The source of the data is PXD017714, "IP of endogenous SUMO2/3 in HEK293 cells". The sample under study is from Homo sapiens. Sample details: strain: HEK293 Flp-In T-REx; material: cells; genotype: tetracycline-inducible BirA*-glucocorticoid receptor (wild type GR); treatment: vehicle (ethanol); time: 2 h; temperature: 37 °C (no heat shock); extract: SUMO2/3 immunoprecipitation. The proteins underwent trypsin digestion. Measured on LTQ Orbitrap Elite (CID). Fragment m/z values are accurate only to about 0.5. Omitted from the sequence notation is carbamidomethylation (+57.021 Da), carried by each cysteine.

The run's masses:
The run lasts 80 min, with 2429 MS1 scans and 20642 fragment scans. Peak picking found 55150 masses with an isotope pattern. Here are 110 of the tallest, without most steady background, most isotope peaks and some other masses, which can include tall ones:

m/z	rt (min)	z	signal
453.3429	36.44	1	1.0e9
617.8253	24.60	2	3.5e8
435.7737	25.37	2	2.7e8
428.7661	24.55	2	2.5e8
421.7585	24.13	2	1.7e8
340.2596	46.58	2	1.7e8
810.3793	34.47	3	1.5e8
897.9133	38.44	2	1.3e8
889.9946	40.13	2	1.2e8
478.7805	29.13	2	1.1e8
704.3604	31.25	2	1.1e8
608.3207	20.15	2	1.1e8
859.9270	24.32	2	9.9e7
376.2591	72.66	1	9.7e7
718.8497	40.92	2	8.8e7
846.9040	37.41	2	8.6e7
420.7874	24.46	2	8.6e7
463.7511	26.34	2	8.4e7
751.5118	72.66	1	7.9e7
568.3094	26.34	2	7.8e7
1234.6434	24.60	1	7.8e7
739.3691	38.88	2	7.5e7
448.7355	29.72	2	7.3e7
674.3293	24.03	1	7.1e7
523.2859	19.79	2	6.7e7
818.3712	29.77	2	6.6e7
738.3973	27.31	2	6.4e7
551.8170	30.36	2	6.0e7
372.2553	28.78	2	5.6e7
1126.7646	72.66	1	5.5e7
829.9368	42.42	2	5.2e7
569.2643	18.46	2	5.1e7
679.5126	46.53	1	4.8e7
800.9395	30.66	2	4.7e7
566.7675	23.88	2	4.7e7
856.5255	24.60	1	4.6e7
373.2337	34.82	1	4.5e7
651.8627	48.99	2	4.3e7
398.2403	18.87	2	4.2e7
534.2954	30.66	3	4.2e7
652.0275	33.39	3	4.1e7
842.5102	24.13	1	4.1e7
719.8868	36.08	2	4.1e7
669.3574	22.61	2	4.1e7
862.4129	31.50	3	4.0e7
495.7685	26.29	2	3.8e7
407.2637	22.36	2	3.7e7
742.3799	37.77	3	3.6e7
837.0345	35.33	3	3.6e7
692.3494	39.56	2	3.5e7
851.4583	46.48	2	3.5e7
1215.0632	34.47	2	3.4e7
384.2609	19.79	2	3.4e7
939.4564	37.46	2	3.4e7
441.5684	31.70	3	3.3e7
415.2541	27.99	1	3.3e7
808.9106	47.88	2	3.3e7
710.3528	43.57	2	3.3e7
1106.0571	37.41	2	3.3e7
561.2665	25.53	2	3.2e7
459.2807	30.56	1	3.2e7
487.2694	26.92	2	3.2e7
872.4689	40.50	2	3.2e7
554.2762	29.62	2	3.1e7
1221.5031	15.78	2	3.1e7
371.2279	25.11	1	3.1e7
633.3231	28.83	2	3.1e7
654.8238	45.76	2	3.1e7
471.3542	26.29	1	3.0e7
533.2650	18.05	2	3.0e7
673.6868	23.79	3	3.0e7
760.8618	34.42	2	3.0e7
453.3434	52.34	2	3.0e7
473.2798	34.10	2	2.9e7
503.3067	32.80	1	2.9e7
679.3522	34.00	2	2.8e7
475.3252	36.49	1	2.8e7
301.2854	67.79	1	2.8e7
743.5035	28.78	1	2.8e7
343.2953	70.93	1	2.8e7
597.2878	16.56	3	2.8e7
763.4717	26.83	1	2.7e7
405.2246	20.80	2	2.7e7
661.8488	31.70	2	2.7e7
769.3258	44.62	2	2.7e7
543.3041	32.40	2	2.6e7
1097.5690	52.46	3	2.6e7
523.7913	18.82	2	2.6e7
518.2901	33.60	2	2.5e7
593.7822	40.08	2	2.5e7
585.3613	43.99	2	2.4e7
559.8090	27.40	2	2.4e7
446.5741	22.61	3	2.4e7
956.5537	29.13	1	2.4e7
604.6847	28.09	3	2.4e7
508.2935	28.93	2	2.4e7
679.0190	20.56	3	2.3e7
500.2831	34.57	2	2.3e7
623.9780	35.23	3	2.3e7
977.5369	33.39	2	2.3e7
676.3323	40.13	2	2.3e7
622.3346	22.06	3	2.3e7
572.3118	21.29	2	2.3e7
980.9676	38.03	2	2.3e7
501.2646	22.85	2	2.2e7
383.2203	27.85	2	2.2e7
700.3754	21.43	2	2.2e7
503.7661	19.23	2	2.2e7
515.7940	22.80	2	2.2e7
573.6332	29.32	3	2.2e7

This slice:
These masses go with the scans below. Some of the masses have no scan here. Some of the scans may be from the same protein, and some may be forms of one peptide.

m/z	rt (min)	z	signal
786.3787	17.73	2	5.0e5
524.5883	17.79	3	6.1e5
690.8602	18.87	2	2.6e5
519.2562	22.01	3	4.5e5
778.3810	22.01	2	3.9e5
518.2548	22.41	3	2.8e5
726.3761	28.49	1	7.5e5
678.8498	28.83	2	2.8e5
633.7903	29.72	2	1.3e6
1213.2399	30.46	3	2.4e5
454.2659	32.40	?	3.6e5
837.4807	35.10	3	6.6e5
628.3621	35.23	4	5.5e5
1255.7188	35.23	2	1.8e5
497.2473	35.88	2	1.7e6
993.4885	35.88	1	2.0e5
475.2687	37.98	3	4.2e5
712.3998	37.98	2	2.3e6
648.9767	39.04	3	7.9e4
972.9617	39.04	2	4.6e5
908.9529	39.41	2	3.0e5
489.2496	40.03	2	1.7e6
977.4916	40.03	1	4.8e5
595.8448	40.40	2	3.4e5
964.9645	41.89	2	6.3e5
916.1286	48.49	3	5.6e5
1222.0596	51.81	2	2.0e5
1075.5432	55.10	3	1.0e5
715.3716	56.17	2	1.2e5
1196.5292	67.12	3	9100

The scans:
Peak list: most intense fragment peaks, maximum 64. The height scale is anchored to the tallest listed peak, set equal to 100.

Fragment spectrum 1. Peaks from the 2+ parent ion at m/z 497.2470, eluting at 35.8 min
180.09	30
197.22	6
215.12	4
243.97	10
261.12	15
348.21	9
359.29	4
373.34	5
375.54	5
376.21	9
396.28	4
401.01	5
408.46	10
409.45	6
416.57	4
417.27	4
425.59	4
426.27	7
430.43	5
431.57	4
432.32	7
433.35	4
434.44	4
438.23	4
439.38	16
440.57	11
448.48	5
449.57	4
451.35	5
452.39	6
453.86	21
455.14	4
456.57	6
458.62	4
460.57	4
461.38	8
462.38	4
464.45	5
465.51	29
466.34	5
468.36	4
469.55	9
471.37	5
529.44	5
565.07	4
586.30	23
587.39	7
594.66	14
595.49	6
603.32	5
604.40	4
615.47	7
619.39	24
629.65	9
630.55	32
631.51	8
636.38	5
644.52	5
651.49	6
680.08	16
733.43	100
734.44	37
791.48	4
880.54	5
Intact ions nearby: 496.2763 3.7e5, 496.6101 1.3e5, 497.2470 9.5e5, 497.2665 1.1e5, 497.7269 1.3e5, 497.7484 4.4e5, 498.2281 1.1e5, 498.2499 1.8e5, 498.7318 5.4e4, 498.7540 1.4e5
Leading candidate: LM[Oxidation]FFYTR
Assignment confidence: 95%
Other contenders: nothing close
Source protein: Prospero homeobox protein 1 (PROX1, Q92786)
Ion assignments: 439.38 y3; 586.30 y4; 733.43 y5; 880.54 y6; 261.12 b2; 408.46 b3; 587.39 y4 isotope; 734.44 y5 isotope

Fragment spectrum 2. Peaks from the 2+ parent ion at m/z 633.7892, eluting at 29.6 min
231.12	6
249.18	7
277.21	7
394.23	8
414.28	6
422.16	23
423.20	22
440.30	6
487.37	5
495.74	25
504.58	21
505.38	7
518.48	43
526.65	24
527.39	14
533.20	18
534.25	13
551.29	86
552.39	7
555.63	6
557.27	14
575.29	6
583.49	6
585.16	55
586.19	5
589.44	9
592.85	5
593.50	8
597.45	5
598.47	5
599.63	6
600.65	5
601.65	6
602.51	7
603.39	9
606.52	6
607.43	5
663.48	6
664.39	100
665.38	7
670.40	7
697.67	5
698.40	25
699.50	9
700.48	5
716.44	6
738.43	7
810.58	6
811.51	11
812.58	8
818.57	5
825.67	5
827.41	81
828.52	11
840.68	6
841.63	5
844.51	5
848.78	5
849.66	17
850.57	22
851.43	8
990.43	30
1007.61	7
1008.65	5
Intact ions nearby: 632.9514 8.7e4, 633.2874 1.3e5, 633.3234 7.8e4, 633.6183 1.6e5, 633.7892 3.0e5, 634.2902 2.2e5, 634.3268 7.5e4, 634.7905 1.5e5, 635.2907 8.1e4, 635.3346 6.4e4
Leading candidate: EFYYIQM[Oxidation]EK
Assignment confidence: 99%
Other contenders: nothing close
Source protein: Prospero homeobox protein 1 (PROX1, Q92786) (or a close relative)
Ion assignments: 423.20 y3; 551.29 y4; 664.39 y5; 827.41 y6; 414.28 y6^2+; 990.43 y7; 495.74 y7^2+; 277.21 b2; 440.30 b3; 603.39 b4; 716.44 b5; 844.51 b6; 533.20 y4-18; 422.16 b3-18; 585.16 b4-18; 698.40 b5-18; 249.18 a2; 575.29 a4; 552.39 y4 isotope; 586.19 b4-18 isotope; 665.38 y5 isotope; 699.50 b5-18 isotope; 828.52 y6 isotope

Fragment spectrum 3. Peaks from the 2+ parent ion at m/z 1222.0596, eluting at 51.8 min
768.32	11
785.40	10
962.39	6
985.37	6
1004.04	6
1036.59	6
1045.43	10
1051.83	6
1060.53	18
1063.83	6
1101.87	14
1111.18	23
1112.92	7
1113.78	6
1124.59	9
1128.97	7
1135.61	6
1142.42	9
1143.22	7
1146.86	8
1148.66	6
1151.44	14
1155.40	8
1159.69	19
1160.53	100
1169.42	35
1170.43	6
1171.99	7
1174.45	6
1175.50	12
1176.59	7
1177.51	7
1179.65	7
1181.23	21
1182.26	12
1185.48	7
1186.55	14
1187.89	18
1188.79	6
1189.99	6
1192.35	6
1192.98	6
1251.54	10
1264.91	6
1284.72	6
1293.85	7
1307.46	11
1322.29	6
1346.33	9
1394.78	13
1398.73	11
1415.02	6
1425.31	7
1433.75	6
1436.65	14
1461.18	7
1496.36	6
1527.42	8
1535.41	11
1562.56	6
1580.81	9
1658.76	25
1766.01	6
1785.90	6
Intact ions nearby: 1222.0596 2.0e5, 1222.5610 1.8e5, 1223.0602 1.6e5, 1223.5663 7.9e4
Leading candidate: GIYYNSSPYFDSWGQGTTLTVS
Assignment confidence: 90%
Other contenders: nothing close
Ion assignments: 1251.54 y12; 1398.73 y13; 1658.76 y15; 785.40 b7; 1045.43 b9; 1307.46 b11; 1394.78 b12; 1580.81 b13; 768.32 b7-17; 1174.45 b10-18; 1175.50 b10-17; 1562.56 b13-18; 1176.59 b10-17 isotope

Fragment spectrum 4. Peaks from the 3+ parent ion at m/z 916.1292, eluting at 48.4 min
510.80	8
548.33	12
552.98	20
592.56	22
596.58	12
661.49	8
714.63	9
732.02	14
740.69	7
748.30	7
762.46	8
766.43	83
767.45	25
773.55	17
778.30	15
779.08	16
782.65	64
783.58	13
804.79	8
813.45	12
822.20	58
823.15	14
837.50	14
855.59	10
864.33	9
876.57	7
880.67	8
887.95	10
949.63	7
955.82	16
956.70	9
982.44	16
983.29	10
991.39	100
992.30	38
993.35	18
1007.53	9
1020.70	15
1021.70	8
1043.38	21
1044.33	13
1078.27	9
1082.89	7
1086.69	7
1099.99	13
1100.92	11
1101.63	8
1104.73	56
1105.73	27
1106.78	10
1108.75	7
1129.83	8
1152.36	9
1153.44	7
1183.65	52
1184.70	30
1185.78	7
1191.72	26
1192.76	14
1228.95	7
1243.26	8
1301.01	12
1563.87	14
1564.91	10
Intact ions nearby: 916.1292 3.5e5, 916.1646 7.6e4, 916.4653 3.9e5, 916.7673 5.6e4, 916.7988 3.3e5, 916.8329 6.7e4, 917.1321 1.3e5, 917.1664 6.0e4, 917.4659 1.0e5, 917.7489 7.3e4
Leading candidate: HPFPLPLM[Oxidation]AYPFQSPLGAPSGSFSGK
Assignment confidence: 99%
Other contenders: nothing close
Source protein: Prospero homeobox protein 1 (PROX1, Q92786)
Ion assignments: 766.43 y8; 837.50 y9; 1007.53 y11; 1104.73 y12; 552.98 y12^2+; 1191.72 y13; 596.58 y13^2+; 1563.87 y16; 782.65 y16^2+; 864.33 y17^2+; 1078.27 y21^2+; 949.63 b8; 1020.70 b9; 510.80 b9^2+; 714.63 b12^2+; 822.20 b14^2+; 955.82 b17^2+; 991.39 b18^2+; 1228.95 b23^2+; 1301.01 b25^2+; 876.57 y10-18; 1086.69 y12-18; 773.55 y16-18^2+; 661.49 a6; 592.56 b5 or b10^2+; 767.45 y8 isotope; 1021.70 b9 isotope; 1105.73 y12 isotope; 1192.76 y13 isotope; 1564.91 y16 isotope

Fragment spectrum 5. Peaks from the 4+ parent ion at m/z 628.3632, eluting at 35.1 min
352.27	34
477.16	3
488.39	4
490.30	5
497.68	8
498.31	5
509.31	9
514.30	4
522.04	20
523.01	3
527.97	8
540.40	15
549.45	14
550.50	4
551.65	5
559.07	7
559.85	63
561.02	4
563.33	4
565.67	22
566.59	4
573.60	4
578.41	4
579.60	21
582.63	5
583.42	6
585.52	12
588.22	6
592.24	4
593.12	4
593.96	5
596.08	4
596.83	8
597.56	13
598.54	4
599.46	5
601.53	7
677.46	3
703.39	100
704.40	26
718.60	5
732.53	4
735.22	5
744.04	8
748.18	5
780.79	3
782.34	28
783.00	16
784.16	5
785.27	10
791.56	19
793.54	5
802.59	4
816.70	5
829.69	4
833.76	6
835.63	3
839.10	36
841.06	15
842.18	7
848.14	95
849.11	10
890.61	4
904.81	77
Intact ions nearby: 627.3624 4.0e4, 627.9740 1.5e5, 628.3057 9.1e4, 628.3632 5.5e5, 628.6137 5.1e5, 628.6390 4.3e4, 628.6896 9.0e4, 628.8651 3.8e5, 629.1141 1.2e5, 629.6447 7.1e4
Leading candidate: GALAHPGRPPPTSAALSLLPPPPPAK
Assignment confidence: 90%
Other contenders: nothing close
Source protein: Isoform 3 of Protein Wiz (WIZ, O95785-3)
Ion assignments: 509.31 y5; 703.39 y7; 352.27 y7^2+; 791.56 b17^2+; 527.97 b17^3+; 848.14 b18^2+; 904.81 b19^2+; 782.34 b17-18^2+; 839.10 b18-18^2+; 565.67 y11^2+ or b18^3+; 704.40 y7 isotope

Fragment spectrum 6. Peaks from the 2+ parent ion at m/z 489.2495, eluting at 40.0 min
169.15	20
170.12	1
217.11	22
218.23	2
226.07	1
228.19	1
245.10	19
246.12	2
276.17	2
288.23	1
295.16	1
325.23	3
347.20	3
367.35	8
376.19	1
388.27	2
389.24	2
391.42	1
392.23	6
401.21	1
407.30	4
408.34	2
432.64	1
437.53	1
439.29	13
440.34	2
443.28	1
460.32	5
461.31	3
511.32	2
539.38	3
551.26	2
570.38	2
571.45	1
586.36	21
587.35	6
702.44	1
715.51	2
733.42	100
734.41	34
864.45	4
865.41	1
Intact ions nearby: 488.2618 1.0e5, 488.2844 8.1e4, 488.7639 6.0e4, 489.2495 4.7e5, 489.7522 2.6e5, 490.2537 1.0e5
Against scan 1, this peptide measures about 16.00 Da lighter. Recurring here: scan 1's y3, y4 and y5. Moved by the same mass: scan 1's b2 to 245.10, b3 to 392.23, y6 to 864.45.
Leading candidate: LMFFYTR
Assignment confidence: 99%
Other contenders: nothing close
Source protein: Prospero homeobox protein 1 (PROX1, Q92786)
Ion assignments: 276.17 y2; 439.29 y3; 586.36 y4; 733.42 y5; 367.35 y5^2+; 864.45 y6; 245.10 b2; 392.23 b3; 539.38 b4; 217.11 a2; 511.32 a4; 440.34 y3 isotope; 587.35 y4 isotope; 734.41 y5 isotope; 865.41 y6 isotope

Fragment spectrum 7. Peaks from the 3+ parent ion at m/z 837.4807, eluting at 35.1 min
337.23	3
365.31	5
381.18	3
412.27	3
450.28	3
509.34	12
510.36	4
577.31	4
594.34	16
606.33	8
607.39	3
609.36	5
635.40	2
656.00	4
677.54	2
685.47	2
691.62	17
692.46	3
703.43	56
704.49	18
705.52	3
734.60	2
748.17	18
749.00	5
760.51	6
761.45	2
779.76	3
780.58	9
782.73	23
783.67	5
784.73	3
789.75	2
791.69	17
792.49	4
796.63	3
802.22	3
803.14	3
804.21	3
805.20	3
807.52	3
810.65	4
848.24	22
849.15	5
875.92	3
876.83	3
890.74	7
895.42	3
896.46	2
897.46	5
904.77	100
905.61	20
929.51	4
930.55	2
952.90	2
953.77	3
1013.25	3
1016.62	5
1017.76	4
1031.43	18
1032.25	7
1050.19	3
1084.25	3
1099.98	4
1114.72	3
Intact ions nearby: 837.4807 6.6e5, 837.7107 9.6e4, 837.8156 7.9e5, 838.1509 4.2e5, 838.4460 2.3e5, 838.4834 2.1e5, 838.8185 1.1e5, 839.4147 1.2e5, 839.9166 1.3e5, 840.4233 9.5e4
The same neutral mass as scan 5, in a different charge state and at about the same time. The peaks in common include scan 5's b17^2+, b18^2+, b19^2+, y5 and y7.
Leading candidate: GALAHPGRPPPTSAALSLLPPPPPAK
Assignment confidence: 99%
Other contenders: nothing close
Source protein: Isoform 3 of Protein Wiz (WIZ, O95785-3)
Ion assignments: 412.27 y4; 509.34 y5; 606.33 y6; 703.43 y7; 929.51 y9; 1016.62 y10; 1031.43 y21^2+; 450.28 b5; 760.51 b8; 691.62 b15^2+; 748.17 b16^2+; 791.69 b17^2+; 848.24 b18^2+; 904.77 b19^2+; 1050.19 b22^2+; 685.47 y7-18; 510.36 y5 isotope; 607.39 y6 isotope; 704.49 y7 isotope; 761.45 b8 isotope; 930.55 y9 isotope

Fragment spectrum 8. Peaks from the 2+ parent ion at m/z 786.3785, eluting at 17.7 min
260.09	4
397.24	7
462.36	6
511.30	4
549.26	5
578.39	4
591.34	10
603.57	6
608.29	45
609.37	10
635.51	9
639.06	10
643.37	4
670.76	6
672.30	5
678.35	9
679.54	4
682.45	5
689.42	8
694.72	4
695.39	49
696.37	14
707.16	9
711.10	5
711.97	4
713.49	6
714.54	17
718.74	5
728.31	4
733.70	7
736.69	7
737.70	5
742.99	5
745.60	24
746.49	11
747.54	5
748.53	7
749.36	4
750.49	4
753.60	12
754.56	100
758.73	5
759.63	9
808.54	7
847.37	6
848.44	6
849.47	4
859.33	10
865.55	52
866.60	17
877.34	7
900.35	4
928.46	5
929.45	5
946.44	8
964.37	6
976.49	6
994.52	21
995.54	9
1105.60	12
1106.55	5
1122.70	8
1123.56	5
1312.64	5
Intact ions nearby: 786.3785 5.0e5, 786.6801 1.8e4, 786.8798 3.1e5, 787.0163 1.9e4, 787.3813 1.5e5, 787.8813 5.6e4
Leading candidate: SGSAM[Oxidation]QEGLSPNHLK
Assignment confidence: 99%
Other contenders: nothing close
Source protein: Prospero homeobox protein 1 (PROX1, Q92786)
Ion assignments: 260.09 y2; 397.24 y3; 511.30 y4; 608.29 y5; 695.39 y6; 808.54 y7; 865.55 y8; 994.52 y9; 1122.70 y10; 635.51 y11^2+; 714.54 y13^2+; 742.99 y14^2+; 578.39 b6; 707.16 b7; 877.34 b9; 964.37 b10; 1312.64 b13; 591.34 y5-17; 678.35 y6-17; 847.37 y8-18; 976.49 y9-18; 1105.60 y10-17; 689.42 b7-18; 859.33 b9-18; 946.44 b10-18; 609.37 y5 isotope; 679.54 y6-17 isotope; 696.37 y6 isotope; 866.60 y8 isotope; 995.54 y9 isotope; 1106.55 y10-17 isotope; 1123.56 y10 isotope

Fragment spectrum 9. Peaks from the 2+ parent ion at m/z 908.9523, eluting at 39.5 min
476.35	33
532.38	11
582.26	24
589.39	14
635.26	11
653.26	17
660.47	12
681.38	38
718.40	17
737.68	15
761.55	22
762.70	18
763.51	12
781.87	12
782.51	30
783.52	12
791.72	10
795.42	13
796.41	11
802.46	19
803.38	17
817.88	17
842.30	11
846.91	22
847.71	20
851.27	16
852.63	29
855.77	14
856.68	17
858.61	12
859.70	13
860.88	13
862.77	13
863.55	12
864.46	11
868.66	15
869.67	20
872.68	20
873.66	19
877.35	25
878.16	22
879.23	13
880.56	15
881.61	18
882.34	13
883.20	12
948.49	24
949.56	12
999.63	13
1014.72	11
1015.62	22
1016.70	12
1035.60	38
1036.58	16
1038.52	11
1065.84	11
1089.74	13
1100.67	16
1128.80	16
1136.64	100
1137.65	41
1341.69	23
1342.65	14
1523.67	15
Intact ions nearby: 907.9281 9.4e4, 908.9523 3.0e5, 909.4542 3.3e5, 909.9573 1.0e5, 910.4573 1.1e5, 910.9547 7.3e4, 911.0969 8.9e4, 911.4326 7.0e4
Leading candidate: [Gln->pyro-Glu]-QAINDGVTSTEELSITR
Assignment confidence: 99%
Other contenders: nothing close
Source protein: Prospero homeobox protein 1 (PROX1, Q92786)
Ion assignments: 476.35 y4; 589.39 y5; 718.40 y6; 948.49 y8; 1035.60 y9; 1136.64 y10; 761.55 y14^2+; 582.26 b6; 681.38 b7; 782.51 b8; 1341.69 b13; 783.52 b8 isotope; 949.56 y8 isotope; 1036.58 y9 isotope; 1137.65 y10 isotope; 1342.65 b13 isotope

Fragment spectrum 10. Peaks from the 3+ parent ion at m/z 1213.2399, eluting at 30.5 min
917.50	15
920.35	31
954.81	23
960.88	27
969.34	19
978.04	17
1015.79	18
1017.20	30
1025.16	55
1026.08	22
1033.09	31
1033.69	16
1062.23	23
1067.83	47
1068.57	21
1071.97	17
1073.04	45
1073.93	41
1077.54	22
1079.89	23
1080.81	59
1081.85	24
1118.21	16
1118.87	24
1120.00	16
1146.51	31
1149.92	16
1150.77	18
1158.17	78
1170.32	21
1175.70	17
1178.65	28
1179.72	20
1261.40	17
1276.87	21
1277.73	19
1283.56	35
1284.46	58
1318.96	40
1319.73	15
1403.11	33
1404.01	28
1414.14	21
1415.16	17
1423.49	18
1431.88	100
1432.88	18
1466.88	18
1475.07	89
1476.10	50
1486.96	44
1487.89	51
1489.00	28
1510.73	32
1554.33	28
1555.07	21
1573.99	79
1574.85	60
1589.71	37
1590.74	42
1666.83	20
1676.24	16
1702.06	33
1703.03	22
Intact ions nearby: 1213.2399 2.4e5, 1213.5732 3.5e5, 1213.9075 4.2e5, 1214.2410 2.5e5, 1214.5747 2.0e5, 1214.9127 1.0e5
Leading candidate: NSSDQSASGPAAGGHHQPLHQSPLSATTGFTTSTFR
Assignment confidence: 90%
Other contenders: nothing close
Source protein: Prospero homeobox protein 1 (PROX1, Q92786)
Ion assignments: 1118.87 y10; 1276.87 y12; 1486.96 y14; 1573.99 y15; 1702.06 y16; 920.35 y17^2+; 1025.16 y19^2+; 1283.56 y24^2+; 1318.96 y25^2+; 1403.11 y27^2+; 954.81 y28^3+; 1475.07 y29^2+; 1510.73 y30^2+; 1146.51 y34^3+; 1175.70 y35^3+; 1589.71 b17; 969.34 b20^2+; 1033.09 b21^2+; 1120.00 y10 isotope; 1277.73 y12 isotope; 1574.85 y15 isotope; 1590.74 b17 isotope; 1703.03 y16 isotope

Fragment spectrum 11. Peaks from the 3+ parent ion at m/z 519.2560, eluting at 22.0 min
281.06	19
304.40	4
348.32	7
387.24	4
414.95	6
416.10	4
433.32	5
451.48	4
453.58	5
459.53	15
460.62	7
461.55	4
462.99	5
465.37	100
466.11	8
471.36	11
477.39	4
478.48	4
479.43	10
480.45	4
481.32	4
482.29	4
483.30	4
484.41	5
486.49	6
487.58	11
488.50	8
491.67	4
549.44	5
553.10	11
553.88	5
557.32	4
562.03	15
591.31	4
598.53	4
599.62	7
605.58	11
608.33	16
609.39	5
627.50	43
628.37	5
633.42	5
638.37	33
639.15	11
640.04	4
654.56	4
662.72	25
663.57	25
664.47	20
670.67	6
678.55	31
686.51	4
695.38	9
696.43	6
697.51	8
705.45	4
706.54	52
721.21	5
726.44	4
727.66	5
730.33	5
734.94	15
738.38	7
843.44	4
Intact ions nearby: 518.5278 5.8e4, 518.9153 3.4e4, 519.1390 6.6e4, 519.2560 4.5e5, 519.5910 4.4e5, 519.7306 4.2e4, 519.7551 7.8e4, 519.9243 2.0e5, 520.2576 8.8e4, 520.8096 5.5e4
Relative to scan 8, the neutral mass is about 16.00 Da lighter. Shared peaks include that scan's y5 and y6. Moved by the same mass, divided by the ion's charge: that scan's y11^2+ to 627.50, y13^2+ to 706.54, y14^2+ to 734.94.
Leading candidate: SGSAMQEGLSPNHLK
Assignment confidence: 99%
Other contenders: nothing close
Source protein: Prospero homeobox protein 1 (PROX1, Q92786)
Ion assignments: 608.33 y5; 695.38 y6; 627.50 y11^2+; 662.72 y12^2+; 706.54 y13^2+; 471.36 y13^3+; 734.94 y14^2+; 562.03 y10^2+ or b6; 609.39 y5 isotope

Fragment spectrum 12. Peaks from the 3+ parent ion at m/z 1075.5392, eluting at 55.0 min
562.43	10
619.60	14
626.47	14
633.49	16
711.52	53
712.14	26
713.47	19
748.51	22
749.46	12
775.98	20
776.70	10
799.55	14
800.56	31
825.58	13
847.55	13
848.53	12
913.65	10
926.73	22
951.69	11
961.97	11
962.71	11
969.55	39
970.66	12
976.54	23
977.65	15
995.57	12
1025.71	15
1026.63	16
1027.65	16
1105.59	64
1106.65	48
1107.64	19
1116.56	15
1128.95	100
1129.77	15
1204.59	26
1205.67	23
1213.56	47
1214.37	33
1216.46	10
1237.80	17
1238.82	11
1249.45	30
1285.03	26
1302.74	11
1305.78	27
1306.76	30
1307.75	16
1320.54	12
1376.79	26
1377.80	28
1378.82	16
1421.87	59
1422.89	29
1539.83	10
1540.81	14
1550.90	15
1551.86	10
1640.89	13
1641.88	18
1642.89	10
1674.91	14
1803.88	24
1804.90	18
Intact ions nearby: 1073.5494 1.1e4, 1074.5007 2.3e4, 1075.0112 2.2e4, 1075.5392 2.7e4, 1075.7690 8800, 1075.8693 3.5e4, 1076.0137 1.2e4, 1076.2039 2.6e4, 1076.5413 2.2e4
Leading candidate: QDLSAAAAAGIFWASDVEPSPLNLSSGPEPAR
Assignment confidence: 98%
Other contenders: nothing close
Source protein: Isoform 3 of Protein Wiz (WIZ, O95785-3)
Ion assignments: 626.47 y6; 713.47 y7; 800.56 y8; 913.65 y9; 1027.65 y10; 1237.80 y12; 619.60 y12^2+; 1421.87 y14; 711.52 y14^2+; 1550.90 y15; 775.98 y15^2+; 825.58 y16^2+; 926.73 y18^2+; 961.97 y19^2+; 1128.95 y21^2+; 1249.45 y24^2+; 1285.03 y25^2+; 1320.54 y26^2+; 799.55 b9; 969.55 b11; 1116.56 b12; 1302.74 b13; 1674.91 b17; 1803.88 b18; 1306.76 y13-18; 1213.56 y23^2+ or b24^2+; 970.66 b11 isotope; 1238.82 y12 isotope; 1422.89 y14 isotope; 1551.86 y15 isotope; 1804.90 b18 isotope

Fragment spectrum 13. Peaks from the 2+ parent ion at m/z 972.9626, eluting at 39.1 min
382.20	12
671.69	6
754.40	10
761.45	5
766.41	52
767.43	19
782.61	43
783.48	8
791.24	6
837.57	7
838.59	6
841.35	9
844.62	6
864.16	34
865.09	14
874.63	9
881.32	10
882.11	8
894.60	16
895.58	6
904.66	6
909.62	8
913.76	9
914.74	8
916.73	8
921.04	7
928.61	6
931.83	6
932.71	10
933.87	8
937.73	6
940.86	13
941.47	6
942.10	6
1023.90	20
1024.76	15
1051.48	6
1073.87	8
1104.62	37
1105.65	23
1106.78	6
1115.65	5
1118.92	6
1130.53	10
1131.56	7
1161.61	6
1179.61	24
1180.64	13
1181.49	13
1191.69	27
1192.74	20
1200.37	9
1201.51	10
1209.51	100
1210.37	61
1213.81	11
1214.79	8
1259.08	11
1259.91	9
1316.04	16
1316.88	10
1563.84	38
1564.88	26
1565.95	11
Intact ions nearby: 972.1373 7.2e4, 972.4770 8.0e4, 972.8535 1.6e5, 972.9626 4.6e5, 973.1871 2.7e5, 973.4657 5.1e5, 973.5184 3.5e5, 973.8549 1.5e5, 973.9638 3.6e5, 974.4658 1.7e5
Against scan 4, this peptide measures about 801.46 Da lighter. Shared peaks include scan 4's y8, y9, y12, y13, y16, y16^2+ and y17^2+.
Leading candidate: M[Oxidation]AYPFQSPLGAPSGSFSGK
Assignment confidence: 90%
Other contenders: nothing close
Source protein: Prospero homeobox protein 1 (PROX1, Q92786)
Ion assignments: 766.41 y8; 837.57 y9; 894.60 y10; 1104.62 y12; 1191.69 y13; 1563.84 y16; 782.61 y16^2+; 864.16 y17^2+; 382.20 b3; 754.40 b6; 841.35 b7; 1051.48 b9; 1179.61 b11; 1161.61 b11-18; 767.43 y8 isotope; 895.58 y10 isotope; 1105.65 y12 isotope; 1180.64 b11 isotope; 1192.74 y13 isotope; 1564.88 y16 isotope

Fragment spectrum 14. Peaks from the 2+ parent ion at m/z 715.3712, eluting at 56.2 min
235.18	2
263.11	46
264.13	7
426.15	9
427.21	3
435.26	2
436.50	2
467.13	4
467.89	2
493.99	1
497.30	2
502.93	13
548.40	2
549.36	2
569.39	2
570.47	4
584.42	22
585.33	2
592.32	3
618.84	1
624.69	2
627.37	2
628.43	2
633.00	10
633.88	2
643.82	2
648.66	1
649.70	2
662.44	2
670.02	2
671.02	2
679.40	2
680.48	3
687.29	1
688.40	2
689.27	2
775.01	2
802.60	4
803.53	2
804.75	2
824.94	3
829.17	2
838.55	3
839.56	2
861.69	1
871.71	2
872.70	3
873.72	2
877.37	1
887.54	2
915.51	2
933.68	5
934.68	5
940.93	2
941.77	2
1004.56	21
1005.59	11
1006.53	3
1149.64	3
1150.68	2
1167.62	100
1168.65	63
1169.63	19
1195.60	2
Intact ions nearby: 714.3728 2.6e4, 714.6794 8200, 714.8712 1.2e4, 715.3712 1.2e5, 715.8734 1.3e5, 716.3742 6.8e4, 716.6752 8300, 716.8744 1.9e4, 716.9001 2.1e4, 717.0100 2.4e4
Leading candidate: HPFPLPLMAYPF
Assignment confidence: 99%
Other contenders: nothing close
Source protein: Prospero homeobox protein 1 (PROX1, Q92786)
Ion assignments: 263.11 y2; 426.15 y3; 628.43 y5; 838.55 y7; 1195.60 y10; 592.32 b5; 802.60 b7; 1004.56 b9; 502.93 b9^2+; 1167.62 b10; 584.42 b10^2+; 633.00 b11^2+; 1149.64 b10-18; 427.21 y3 isotope; 803.53 b7 isotope; 1005.59 b9 isotope; 1150.68 b10-18 isotope; 1168.65 b10 isotope

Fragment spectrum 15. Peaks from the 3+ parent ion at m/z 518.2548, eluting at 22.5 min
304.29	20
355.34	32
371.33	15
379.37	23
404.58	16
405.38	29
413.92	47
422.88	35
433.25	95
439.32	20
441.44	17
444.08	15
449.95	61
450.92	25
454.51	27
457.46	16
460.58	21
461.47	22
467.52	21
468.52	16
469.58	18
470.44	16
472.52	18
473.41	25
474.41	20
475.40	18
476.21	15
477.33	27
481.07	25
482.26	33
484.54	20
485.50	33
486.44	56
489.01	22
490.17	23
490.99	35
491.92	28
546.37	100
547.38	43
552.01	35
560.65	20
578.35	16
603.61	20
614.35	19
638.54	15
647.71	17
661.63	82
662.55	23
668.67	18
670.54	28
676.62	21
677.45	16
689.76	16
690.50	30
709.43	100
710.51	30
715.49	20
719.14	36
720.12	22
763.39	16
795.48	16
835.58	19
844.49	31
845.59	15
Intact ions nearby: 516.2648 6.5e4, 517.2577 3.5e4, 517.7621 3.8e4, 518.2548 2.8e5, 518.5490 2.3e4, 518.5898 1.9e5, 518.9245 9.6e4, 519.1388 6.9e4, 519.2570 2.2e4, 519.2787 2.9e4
Leading candidate: ALGLSTDDAYEELR
Assignment confidence: 60%
Other contenders: none of these (prob. 40%)
Source protein: Protein TASOR (TASOR, Q9UK61), if the peptide is right
Ion assignments: 546.37 y4; 709.43 y5; 355.34 b4; 844.49 b9; 422.88 b9^2+; 413.92 b9-18^2+; 547.38 y4 isotope; 710.51 y5 isotope; 845.59 b9 isotope

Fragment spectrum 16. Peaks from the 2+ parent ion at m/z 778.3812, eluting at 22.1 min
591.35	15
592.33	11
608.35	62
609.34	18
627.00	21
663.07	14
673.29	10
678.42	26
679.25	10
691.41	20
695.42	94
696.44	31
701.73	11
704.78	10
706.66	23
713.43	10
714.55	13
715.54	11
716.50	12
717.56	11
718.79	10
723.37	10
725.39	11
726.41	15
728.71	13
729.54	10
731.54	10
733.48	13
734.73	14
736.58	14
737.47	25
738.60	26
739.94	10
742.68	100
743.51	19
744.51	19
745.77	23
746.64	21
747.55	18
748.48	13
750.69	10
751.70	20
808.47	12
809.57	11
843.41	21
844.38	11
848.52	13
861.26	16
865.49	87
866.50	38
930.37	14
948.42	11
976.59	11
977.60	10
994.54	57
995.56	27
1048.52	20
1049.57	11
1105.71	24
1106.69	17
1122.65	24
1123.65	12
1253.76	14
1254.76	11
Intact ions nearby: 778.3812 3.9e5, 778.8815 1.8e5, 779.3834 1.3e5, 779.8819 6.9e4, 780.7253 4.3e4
Relative to scan 8, the neutral mass is about 15.99 Da lighter. Recurring here: scan 8's y5, y6, y7, y8, y9 and y10. Moved by the same mass: scan 8's b10 to 948.42.
Leading candidate: SGSAMQEGLSPNHLK
Assignment confidence: 99%
Other contenders: nothing close
Source protein: Prospero homeobox protein 1 (PROX1, Q92786)
Ion assignments: 608.35 y5; 695.42 y6; 808.47 y7; 865.49 y8; 994.54 y9; 1122.65 y10; 1253.76 y11; 948.42 b10; 591.35 y5-17; 678.42 y6-17; 848.52 y8-17; 673.29 b7-18; 843.41 b9-18; 609.34 y5 isotope; 679.25 y6-17 isotope; 696.44 y6 isotope; 866.50 y8 isotope; 995.56 y9 isotope; 1123.65 y10 isotope; 1254.76 y11 isotope

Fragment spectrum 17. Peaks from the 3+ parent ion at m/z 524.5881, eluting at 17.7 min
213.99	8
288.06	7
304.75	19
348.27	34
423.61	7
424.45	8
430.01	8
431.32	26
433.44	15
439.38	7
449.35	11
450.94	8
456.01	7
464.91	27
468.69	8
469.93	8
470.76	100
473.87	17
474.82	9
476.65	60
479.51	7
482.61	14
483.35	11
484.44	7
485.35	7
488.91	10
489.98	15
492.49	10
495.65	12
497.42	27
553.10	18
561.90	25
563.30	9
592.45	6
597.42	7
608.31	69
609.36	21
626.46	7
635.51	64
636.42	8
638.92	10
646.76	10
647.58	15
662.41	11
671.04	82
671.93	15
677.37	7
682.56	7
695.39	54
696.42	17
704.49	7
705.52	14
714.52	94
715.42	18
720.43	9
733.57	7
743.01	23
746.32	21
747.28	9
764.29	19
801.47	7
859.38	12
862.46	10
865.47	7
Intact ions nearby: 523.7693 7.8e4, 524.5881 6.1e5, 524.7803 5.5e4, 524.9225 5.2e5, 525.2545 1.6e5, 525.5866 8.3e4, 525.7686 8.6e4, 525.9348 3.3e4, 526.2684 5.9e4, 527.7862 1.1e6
The same neutral mass as scan 8, at another charge and at about the same time. Shared peaks include scan 8's y5, y6, y8, y11^2+, y13^2+ and y14^2+.
Leading candidate: SGSAM[Oxidation]QEGLSPNHLK
Assignment confidence: 99%
Other contenders: nothing close
Source protein: Prospero homeobox protein 1 (PROX1, Q92786)
Ion assignments: 608.31 y5; 304.75 y5^2+; 695.39 y6; 348.27 y6^2+; 865.47 y8; 433.44 y8^2+; 561.90 y10^2+; 635.51 y11^2+; 671.04 y12^2+; 714.52 y13^2+; 476.65 y13^3+; 743.01 y14^2+; 764.29 b8; 439.38 b9^2+; 482.61 b10^2+; 677.37 y6-18; 626.46 y11-18^2+; 213.99 b3-18; 746.32 b8-18; 859.38 b9-18; 473.87 b10-18^2+; 704.49 b14-18^2+; 609.36 y5 isotope; 696.42 y6 isotope; 747.28 b8-18 isotope

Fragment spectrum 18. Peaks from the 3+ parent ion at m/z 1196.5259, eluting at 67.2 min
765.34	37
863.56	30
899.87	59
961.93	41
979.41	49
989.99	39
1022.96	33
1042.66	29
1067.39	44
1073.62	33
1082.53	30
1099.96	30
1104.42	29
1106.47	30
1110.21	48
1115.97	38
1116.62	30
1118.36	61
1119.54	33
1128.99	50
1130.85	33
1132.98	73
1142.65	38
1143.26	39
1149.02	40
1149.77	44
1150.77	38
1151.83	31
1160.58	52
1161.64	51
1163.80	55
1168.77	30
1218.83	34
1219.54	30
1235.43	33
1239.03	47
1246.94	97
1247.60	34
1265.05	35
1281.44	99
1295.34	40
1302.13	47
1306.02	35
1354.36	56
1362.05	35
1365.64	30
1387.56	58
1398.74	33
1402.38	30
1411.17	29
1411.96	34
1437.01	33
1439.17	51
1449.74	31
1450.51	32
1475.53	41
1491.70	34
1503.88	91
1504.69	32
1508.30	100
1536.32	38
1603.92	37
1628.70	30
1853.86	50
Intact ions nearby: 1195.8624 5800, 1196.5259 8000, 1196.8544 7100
Leading candidate: no peptide assigned

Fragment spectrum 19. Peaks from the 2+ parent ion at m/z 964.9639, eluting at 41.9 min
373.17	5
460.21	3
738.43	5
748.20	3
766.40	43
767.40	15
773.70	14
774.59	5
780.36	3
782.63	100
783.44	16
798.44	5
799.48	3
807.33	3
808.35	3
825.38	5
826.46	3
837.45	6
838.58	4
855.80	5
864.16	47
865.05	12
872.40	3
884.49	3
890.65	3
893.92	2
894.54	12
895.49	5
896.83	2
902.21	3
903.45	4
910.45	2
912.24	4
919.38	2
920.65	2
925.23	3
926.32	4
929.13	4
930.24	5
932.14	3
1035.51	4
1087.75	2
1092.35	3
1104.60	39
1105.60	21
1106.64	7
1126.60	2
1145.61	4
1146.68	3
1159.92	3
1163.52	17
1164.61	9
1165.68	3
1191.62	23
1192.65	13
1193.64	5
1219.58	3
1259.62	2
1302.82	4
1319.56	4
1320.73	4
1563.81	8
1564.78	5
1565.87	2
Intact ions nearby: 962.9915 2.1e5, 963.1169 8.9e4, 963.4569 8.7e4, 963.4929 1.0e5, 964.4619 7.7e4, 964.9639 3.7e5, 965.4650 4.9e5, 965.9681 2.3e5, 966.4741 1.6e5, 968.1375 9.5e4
Relative to scan 13, the neutral mass is about 16.00 Da lighter. The peaks in common include that scan's y8, y9, y10, y12, y13, y16, y16^2+ and y17^2+. Moved by the same mass: scan 13's b6 to 738.43, b7 to 825.38, b9 to 1035.51, b11 to 1163.52.
Leading candidate: MAYPFQSPLGAPSGSFSGK
Assignment confidence: 90%
Other contenders: nothing close
Source protein: Prospero homeobox protein 1 (PROX1, Q92786)
Ion assignments: 766.40 y8; 837.45 y9; 894.54 y10; 1104.60 y12; 1191.62 y13; 1563.81 y16; 782.63 y16^2+; 864.16 y17^2+; 738.43 b6; 825.38 b7; 1035.51 b9; 1163.52 b11; 773.70 y16-18^2+; 807.33 b7-18; 808.35 b7-17; 1145.61 b11-18; 767.40 y8 isotope; 826.46 b7 isotope; 838.58 y9 isotope; 895.49 y10 isotope; 1105.60 y12 isotope; 1164.61 b11 isotope; 1192.65 y13 isotope; 1564.78 y16 isotope

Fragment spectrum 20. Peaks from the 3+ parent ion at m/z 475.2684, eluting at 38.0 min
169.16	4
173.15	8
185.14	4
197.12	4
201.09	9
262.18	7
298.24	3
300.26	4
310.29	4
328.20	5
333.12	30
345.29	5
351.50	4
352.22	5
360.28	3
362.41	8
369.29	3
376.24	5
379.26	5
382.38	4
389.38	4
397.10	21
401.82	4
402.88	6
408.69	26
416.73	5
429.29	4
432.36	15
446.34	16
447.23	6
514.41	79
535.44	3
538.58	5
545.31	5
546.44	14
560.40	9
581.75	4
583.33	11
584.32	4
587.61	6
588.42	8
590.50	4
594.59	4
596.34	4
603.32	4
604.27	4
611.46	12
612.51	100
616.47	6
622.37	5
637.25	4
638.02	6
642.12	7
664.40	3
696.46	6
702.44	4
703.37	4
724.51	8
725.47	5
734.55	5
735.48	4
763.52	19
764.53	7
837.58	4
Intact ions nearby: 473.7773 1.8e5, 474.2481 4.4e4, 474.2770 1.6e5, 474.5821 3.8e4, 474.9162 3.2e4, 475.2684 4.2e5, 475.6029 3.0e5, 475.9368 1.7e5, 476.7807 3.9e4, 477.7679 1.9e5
Leading candidate: SLPVPGALEQVASR
Assignment confidence: 99%
Other contenders: nothing close
Source protein: Isoform 3 of Protein Wiz (WIZ, O95785-3) (or a close relative)
Ion assignments: 262.18 y2; 333.12 y3; 432.36 y4; 560.40 y5; 514.41 y10^2+; 612.51 y12^2+; 201.09 b2; 298.24 b3; 397.10 b4; 622.37 b7; 546.44 b11^2+; 379.26 b4-18; 173.15 a2

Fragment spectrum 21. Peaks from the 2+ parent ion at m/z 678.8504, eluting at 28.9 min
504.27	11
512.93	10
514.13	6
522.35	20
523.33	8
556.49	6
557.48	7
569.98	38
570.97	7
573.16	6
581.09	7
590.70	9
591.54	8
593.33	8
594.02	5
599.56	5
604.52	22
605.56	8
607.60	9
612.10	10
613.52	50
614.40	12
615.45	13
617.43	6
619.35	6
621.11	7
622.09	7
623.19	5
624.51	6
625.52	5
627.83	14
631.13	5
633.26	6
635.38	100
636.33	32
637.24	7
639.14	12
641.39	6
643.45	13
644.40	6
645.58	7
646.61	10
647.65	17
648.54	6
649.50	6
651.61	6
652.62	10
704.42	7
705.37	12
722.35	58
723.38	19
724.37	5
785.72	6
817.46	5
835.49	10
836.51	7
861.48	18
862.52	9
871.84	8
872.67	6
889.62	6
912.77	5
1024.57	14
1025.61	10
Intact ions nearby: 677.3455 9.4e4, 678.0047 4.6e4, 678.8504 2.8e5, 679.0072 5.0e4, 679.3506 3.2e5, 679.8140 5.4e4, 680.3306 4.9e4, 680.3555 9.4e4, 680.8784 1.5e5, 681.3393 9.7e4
Leading candidate: LRHDLPEYNSL
Assignment confidence: 99%
Other contenders: nothing close
Source protein: Fibrinogen silencer-binding protein (FSBP, O95073)
Ion assignments: 722.35 y6; 835.49 y7; 522.35 b4; 635.38 b5; 861.48 b7; 1024.57 b8; 512.93 b8^2+; 569.98 b9^2+; 705.37 y6-17; 817.46 y7-18; 504.27 b4-18; 617.43 b5-18; 613.52 b10^2+ or y10-18^2+; 523.33 b4 isotope; 636.33 b5 isotope; 723.38 y6 isotope; 862.52 b7 isotope; 1025.61 b8 isotope

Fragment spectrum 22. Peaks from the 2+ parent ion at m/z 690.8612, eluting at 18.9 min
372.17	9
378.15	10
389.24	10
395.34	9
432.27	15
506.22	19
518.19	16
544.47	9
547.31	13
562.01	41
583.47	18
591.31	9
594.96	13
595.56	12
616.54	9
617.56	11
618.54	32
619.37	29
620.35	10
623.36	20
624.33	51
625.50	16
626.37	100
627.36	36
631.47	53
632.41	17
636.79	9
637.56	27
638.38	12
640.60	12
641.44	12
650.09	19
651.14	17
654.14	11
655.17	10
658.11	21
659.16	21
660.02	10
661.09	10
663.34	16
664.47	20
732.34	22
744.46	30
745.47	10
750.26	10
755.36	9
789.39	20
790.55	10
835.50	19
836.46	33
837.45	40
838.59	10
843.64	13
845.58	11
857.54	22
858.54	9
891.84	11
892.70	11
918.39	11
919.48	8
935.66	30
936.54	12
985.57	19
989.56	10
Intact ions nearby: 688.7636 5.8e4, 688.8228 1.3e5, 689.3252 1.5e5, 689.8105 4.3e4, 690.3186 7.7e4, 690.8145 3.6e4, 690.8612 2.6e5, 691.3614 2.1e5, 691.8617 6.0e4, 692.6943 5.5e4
Leading candidate: EEHQIILENQK
Assignment confidence: 99%
Other contenders: nothing close
Source protein: Fibrinogen silencer-binding protein (FSBP, O95073)
Ion assignments: 389.24 y3; 518.19 y4; 631.47 y5; 744.46 y6; 857.54 y7; 985.57 y8; 562.01 y9^2+; 626.37 y10^2+; 378.15 b3-18; 506.22 b4-18; 632.41 y5 isotope; 745.47 y6 isotope; 858.54 y7 isotope

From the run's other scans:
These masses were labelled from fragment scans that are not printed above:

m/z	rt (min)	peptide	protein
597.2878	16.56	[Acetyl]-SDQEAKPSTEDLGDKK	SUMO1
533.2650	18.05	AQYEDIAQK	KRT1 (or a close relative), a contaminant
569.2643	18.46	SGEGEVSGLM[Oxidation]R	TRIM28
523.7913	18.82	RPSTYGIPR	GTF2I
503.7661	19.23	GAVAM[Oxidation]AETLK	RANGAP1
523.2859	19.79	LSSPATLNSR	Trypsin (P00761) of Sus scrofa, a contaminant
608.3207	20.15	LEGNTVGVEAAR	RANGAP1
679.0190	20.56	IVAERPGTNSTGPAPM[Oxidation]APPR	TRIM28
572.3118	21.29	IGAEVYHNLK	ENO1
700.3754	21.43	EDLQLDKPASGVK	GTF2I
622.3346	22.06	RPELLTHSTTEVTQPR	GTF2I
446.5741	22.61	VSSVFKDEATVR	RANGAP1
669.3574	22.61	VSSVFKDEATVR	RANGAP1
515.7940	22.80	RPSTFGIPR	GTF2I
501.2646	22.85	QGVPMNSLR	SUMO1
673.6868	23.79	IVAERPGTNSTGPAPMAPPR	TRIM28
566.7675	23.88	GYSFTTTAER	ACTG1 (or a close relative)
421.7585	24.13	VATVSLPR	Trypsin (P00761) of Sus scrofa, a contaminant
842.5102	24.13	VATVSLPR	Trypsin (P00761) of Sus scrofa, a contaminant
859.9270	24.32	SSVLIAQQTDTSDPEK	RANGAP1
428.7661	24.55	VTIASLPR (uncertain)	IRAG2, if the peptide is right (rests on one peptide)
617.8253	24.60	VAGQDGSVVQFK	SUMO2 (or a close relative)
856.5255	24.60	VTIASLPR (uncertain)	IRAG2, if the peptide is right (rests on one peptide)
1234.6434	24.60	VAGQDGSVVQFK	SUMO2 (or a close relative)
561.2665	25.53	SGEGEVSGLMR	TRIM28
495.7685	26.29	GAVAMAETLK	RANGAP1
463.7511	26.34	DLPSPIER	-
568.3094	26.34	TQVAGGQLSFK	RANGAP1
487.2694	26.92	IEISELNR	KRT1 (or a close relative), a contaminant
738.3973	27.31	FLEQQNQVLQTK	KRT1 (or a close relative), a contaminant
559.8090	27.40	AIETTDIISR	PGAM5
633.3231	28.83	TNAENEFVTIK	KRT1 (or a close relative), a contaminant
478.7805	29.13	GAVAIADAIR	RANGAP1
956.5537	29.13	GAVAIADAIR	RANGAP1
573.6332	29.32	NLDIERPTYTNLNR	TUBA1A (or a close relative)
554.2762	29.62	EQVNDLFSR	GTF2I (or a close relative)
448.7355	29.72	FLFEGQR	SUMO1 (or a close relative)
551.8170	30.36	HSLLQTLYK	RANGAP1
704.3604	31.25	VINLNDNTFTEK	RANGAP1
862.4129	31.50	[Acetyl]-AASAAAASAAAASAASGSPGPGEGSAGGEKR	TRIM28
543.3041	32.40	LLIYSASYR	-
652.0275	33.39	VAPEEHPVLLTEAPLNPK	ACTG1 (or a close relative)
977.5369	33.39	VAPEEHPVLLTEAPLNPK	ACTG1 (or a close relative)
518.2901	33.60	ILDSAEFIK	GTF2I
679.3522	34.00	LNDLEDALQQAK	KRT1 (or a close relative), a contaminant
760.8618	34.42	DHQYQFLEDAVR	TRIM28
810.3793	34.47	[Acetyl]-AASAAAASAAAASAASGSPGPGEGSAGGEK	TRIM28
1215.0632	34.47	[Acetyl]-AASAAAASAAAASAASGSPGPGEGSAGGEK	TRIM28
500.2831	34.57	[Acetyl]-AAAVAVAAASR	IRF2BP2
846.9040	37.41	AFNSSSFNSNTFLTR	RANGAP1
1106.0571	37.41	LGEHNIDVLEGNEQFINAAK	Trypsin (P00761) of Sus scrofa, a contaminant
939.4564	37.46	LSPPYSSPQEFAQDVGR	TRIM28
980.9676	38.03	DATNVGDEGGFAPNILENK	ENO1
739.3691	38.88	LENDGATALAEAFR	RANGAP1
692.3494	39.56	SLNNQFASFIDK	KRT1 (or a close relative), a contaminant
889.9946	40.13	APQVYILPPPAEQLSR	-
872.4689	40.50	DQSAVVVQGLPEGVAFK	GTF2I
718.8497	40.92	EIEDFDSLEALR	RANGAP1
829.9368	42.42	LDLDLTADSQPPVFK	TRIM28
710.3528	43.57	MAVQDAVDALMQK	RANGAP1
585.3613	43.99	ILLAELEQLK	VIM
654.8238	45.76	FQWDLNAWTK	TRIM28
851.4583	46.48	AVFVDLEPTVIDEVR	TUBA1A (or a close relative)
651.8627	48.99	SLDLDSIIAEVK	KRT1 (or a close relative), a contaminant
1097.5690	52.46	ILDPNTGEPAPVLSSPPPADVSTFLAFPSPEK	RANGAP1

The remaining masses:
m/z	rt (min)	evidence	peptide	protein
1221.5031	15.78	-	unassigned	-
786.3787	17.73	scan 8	SGSAM[Oxidation]QEGLSPNHLK	PROX1
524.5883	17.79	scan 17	SGSAM[Oxidation]QEGLSPNHLK	PROX1
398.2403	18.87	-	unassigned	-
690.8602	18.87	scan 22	EEHQIILENQK	FSBP
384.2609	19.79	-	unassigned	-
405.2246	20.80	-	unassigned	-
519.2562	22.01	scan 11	SGSAMQEGLSPNHLK	PROX1
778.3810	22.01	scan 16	SGSAMQEGLSPNHLK	PROX1
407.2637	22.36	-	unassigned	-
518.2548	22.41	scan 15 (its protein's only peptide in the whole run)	ALGLSTDDAYEELR (uncertain)	TASOR, if the peptide is right (rests on one peptide)
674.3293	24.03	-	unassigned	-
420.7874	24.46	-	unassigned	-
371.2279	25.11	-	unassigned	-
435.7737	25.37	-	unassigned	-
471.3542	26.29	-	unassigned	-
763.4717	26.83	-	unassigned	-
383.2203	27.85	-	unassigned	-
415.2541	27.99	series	likely a PEG-type polymer or detergent, one of a series 44.026 Da apart in neutral mass	-
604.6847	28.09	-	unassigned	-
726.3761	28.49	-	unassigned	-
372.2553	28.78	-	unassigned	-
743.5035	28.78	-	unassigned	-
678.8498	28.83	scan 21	LRHDLPEYNSL	FSBP
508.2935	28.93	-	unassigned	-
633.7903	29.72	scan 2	EFYYIQM[Oxidation]EK	PROX1 (or a close relative)
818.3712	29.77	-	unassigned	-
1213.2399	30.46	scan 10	NSSDQSASGPAAGGHHQPLHQSPLSATTGFTTSTFR	PROX1
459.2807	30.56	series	likely a PEG-type polymer or detergent, one of a series 44.026 Da apart in neutral mass	-
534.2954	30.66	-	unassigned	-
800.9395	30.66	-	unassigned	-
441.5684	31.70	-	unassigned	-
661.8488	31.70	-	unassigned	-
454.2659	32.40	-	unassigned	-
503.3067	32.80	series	likely a PEG-type polymer or detergent, one of a series 44.026 Da apart in neutral mass	-
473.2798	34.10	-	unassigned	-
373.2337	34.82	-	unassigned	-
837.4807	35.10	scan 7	GALAHPGRPPPTSAALSLLPPPPPAK	WIZ
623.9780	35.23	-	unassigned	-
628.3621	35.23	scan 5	GALAHPGRPPPTSAALSLLPPPPPAK	WIZ
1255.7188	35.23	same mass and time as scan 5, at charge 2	GALAHPGRPPPTSAALSLLPPPPPAK	WIZ
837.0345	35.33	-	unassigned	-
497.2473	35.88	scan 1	LM[Oxidation]FFYTR	PROX1
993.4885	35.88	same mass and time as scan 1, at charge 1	LM[Oxidation]FFYTR	PROX1
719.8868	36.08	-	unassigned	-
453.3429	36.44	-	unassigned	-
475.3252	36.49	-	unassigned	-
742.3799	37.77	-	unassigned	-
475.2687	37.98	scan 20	SLPVPGALEQVASR	WIZ (or a close relative)
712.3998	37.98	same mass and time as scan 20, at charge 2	SLPVPGALEQVASR	WIZ (or a close relative)
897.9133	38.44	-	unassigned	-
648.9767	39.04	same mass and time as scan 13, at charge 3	M[Oxidation]AYPFQSPLGAPSGSFSGK	PROX1
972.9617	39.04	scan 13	M[Oxidation]AYPFQSPLGAPSGSFSGK	PROX1
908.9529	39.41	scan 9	[Gln->pyro-Glu]-QAINDGVTSTEELSITR	PROX1
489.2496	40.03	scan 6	LMFFYTR	PROX1
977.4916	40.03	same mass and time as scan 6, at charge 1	LMFFYTR	PROX1
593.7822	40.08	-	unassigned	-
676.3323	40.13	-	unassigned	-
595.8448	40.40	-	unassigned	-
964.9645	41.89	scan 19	MAYPFQSPLGAPSGSFSGK	PROX1
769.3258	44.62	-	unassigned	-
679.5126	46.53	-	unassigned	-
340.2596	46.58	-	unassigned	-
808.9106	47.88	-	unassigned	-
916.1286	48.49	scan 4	HPFPLPLM[Oxidation]AYPFQSPLGAPSGSFSGK	PROX1
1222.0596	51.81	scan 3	GIYYNSSPYFDSWGQGTTLTVS	-
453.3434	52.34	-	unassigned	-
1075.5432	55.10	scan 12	QDLSAAAAAGIFWASDVEPSPLNLSSGPEPAR	WIZ
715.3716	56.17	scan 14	HPFPLPLMAYPF	PROX1
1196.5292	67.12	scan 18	unassigned	-
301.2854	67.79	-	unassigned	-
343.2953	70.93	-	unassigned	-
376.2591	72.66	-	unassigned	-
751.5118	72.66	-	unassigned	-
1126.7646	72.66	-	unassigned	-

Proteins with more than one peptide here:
- Scans 1, 2, 4, 6, 8, 9, 10, 11, 13, 14, 16, 17 and 19: 8 peptides of Prospero homeobox protein 1 (PROX1, Q92786). These scans cover residues 446-507, 572-586, 590-596, 629-637 and 641-657 of its 737 residues. 1 of the peptides could also come from a close relative.
- Scans 5, 7, 12 and 20: 3 peptides of Isoform 3 of Protein Wiz (WIZ, O95785-3). These scans cover residues 12-25, 283-308 and 324-355 of its 965 residues. 1 of the peptides could also come from a close relative.
- Scans 21 and 22: 2 peptides of Fibrinogen silencer-binding protein (FSBP, O95073). These scans cover residues 241-251 and 289-299 of its 299 residues.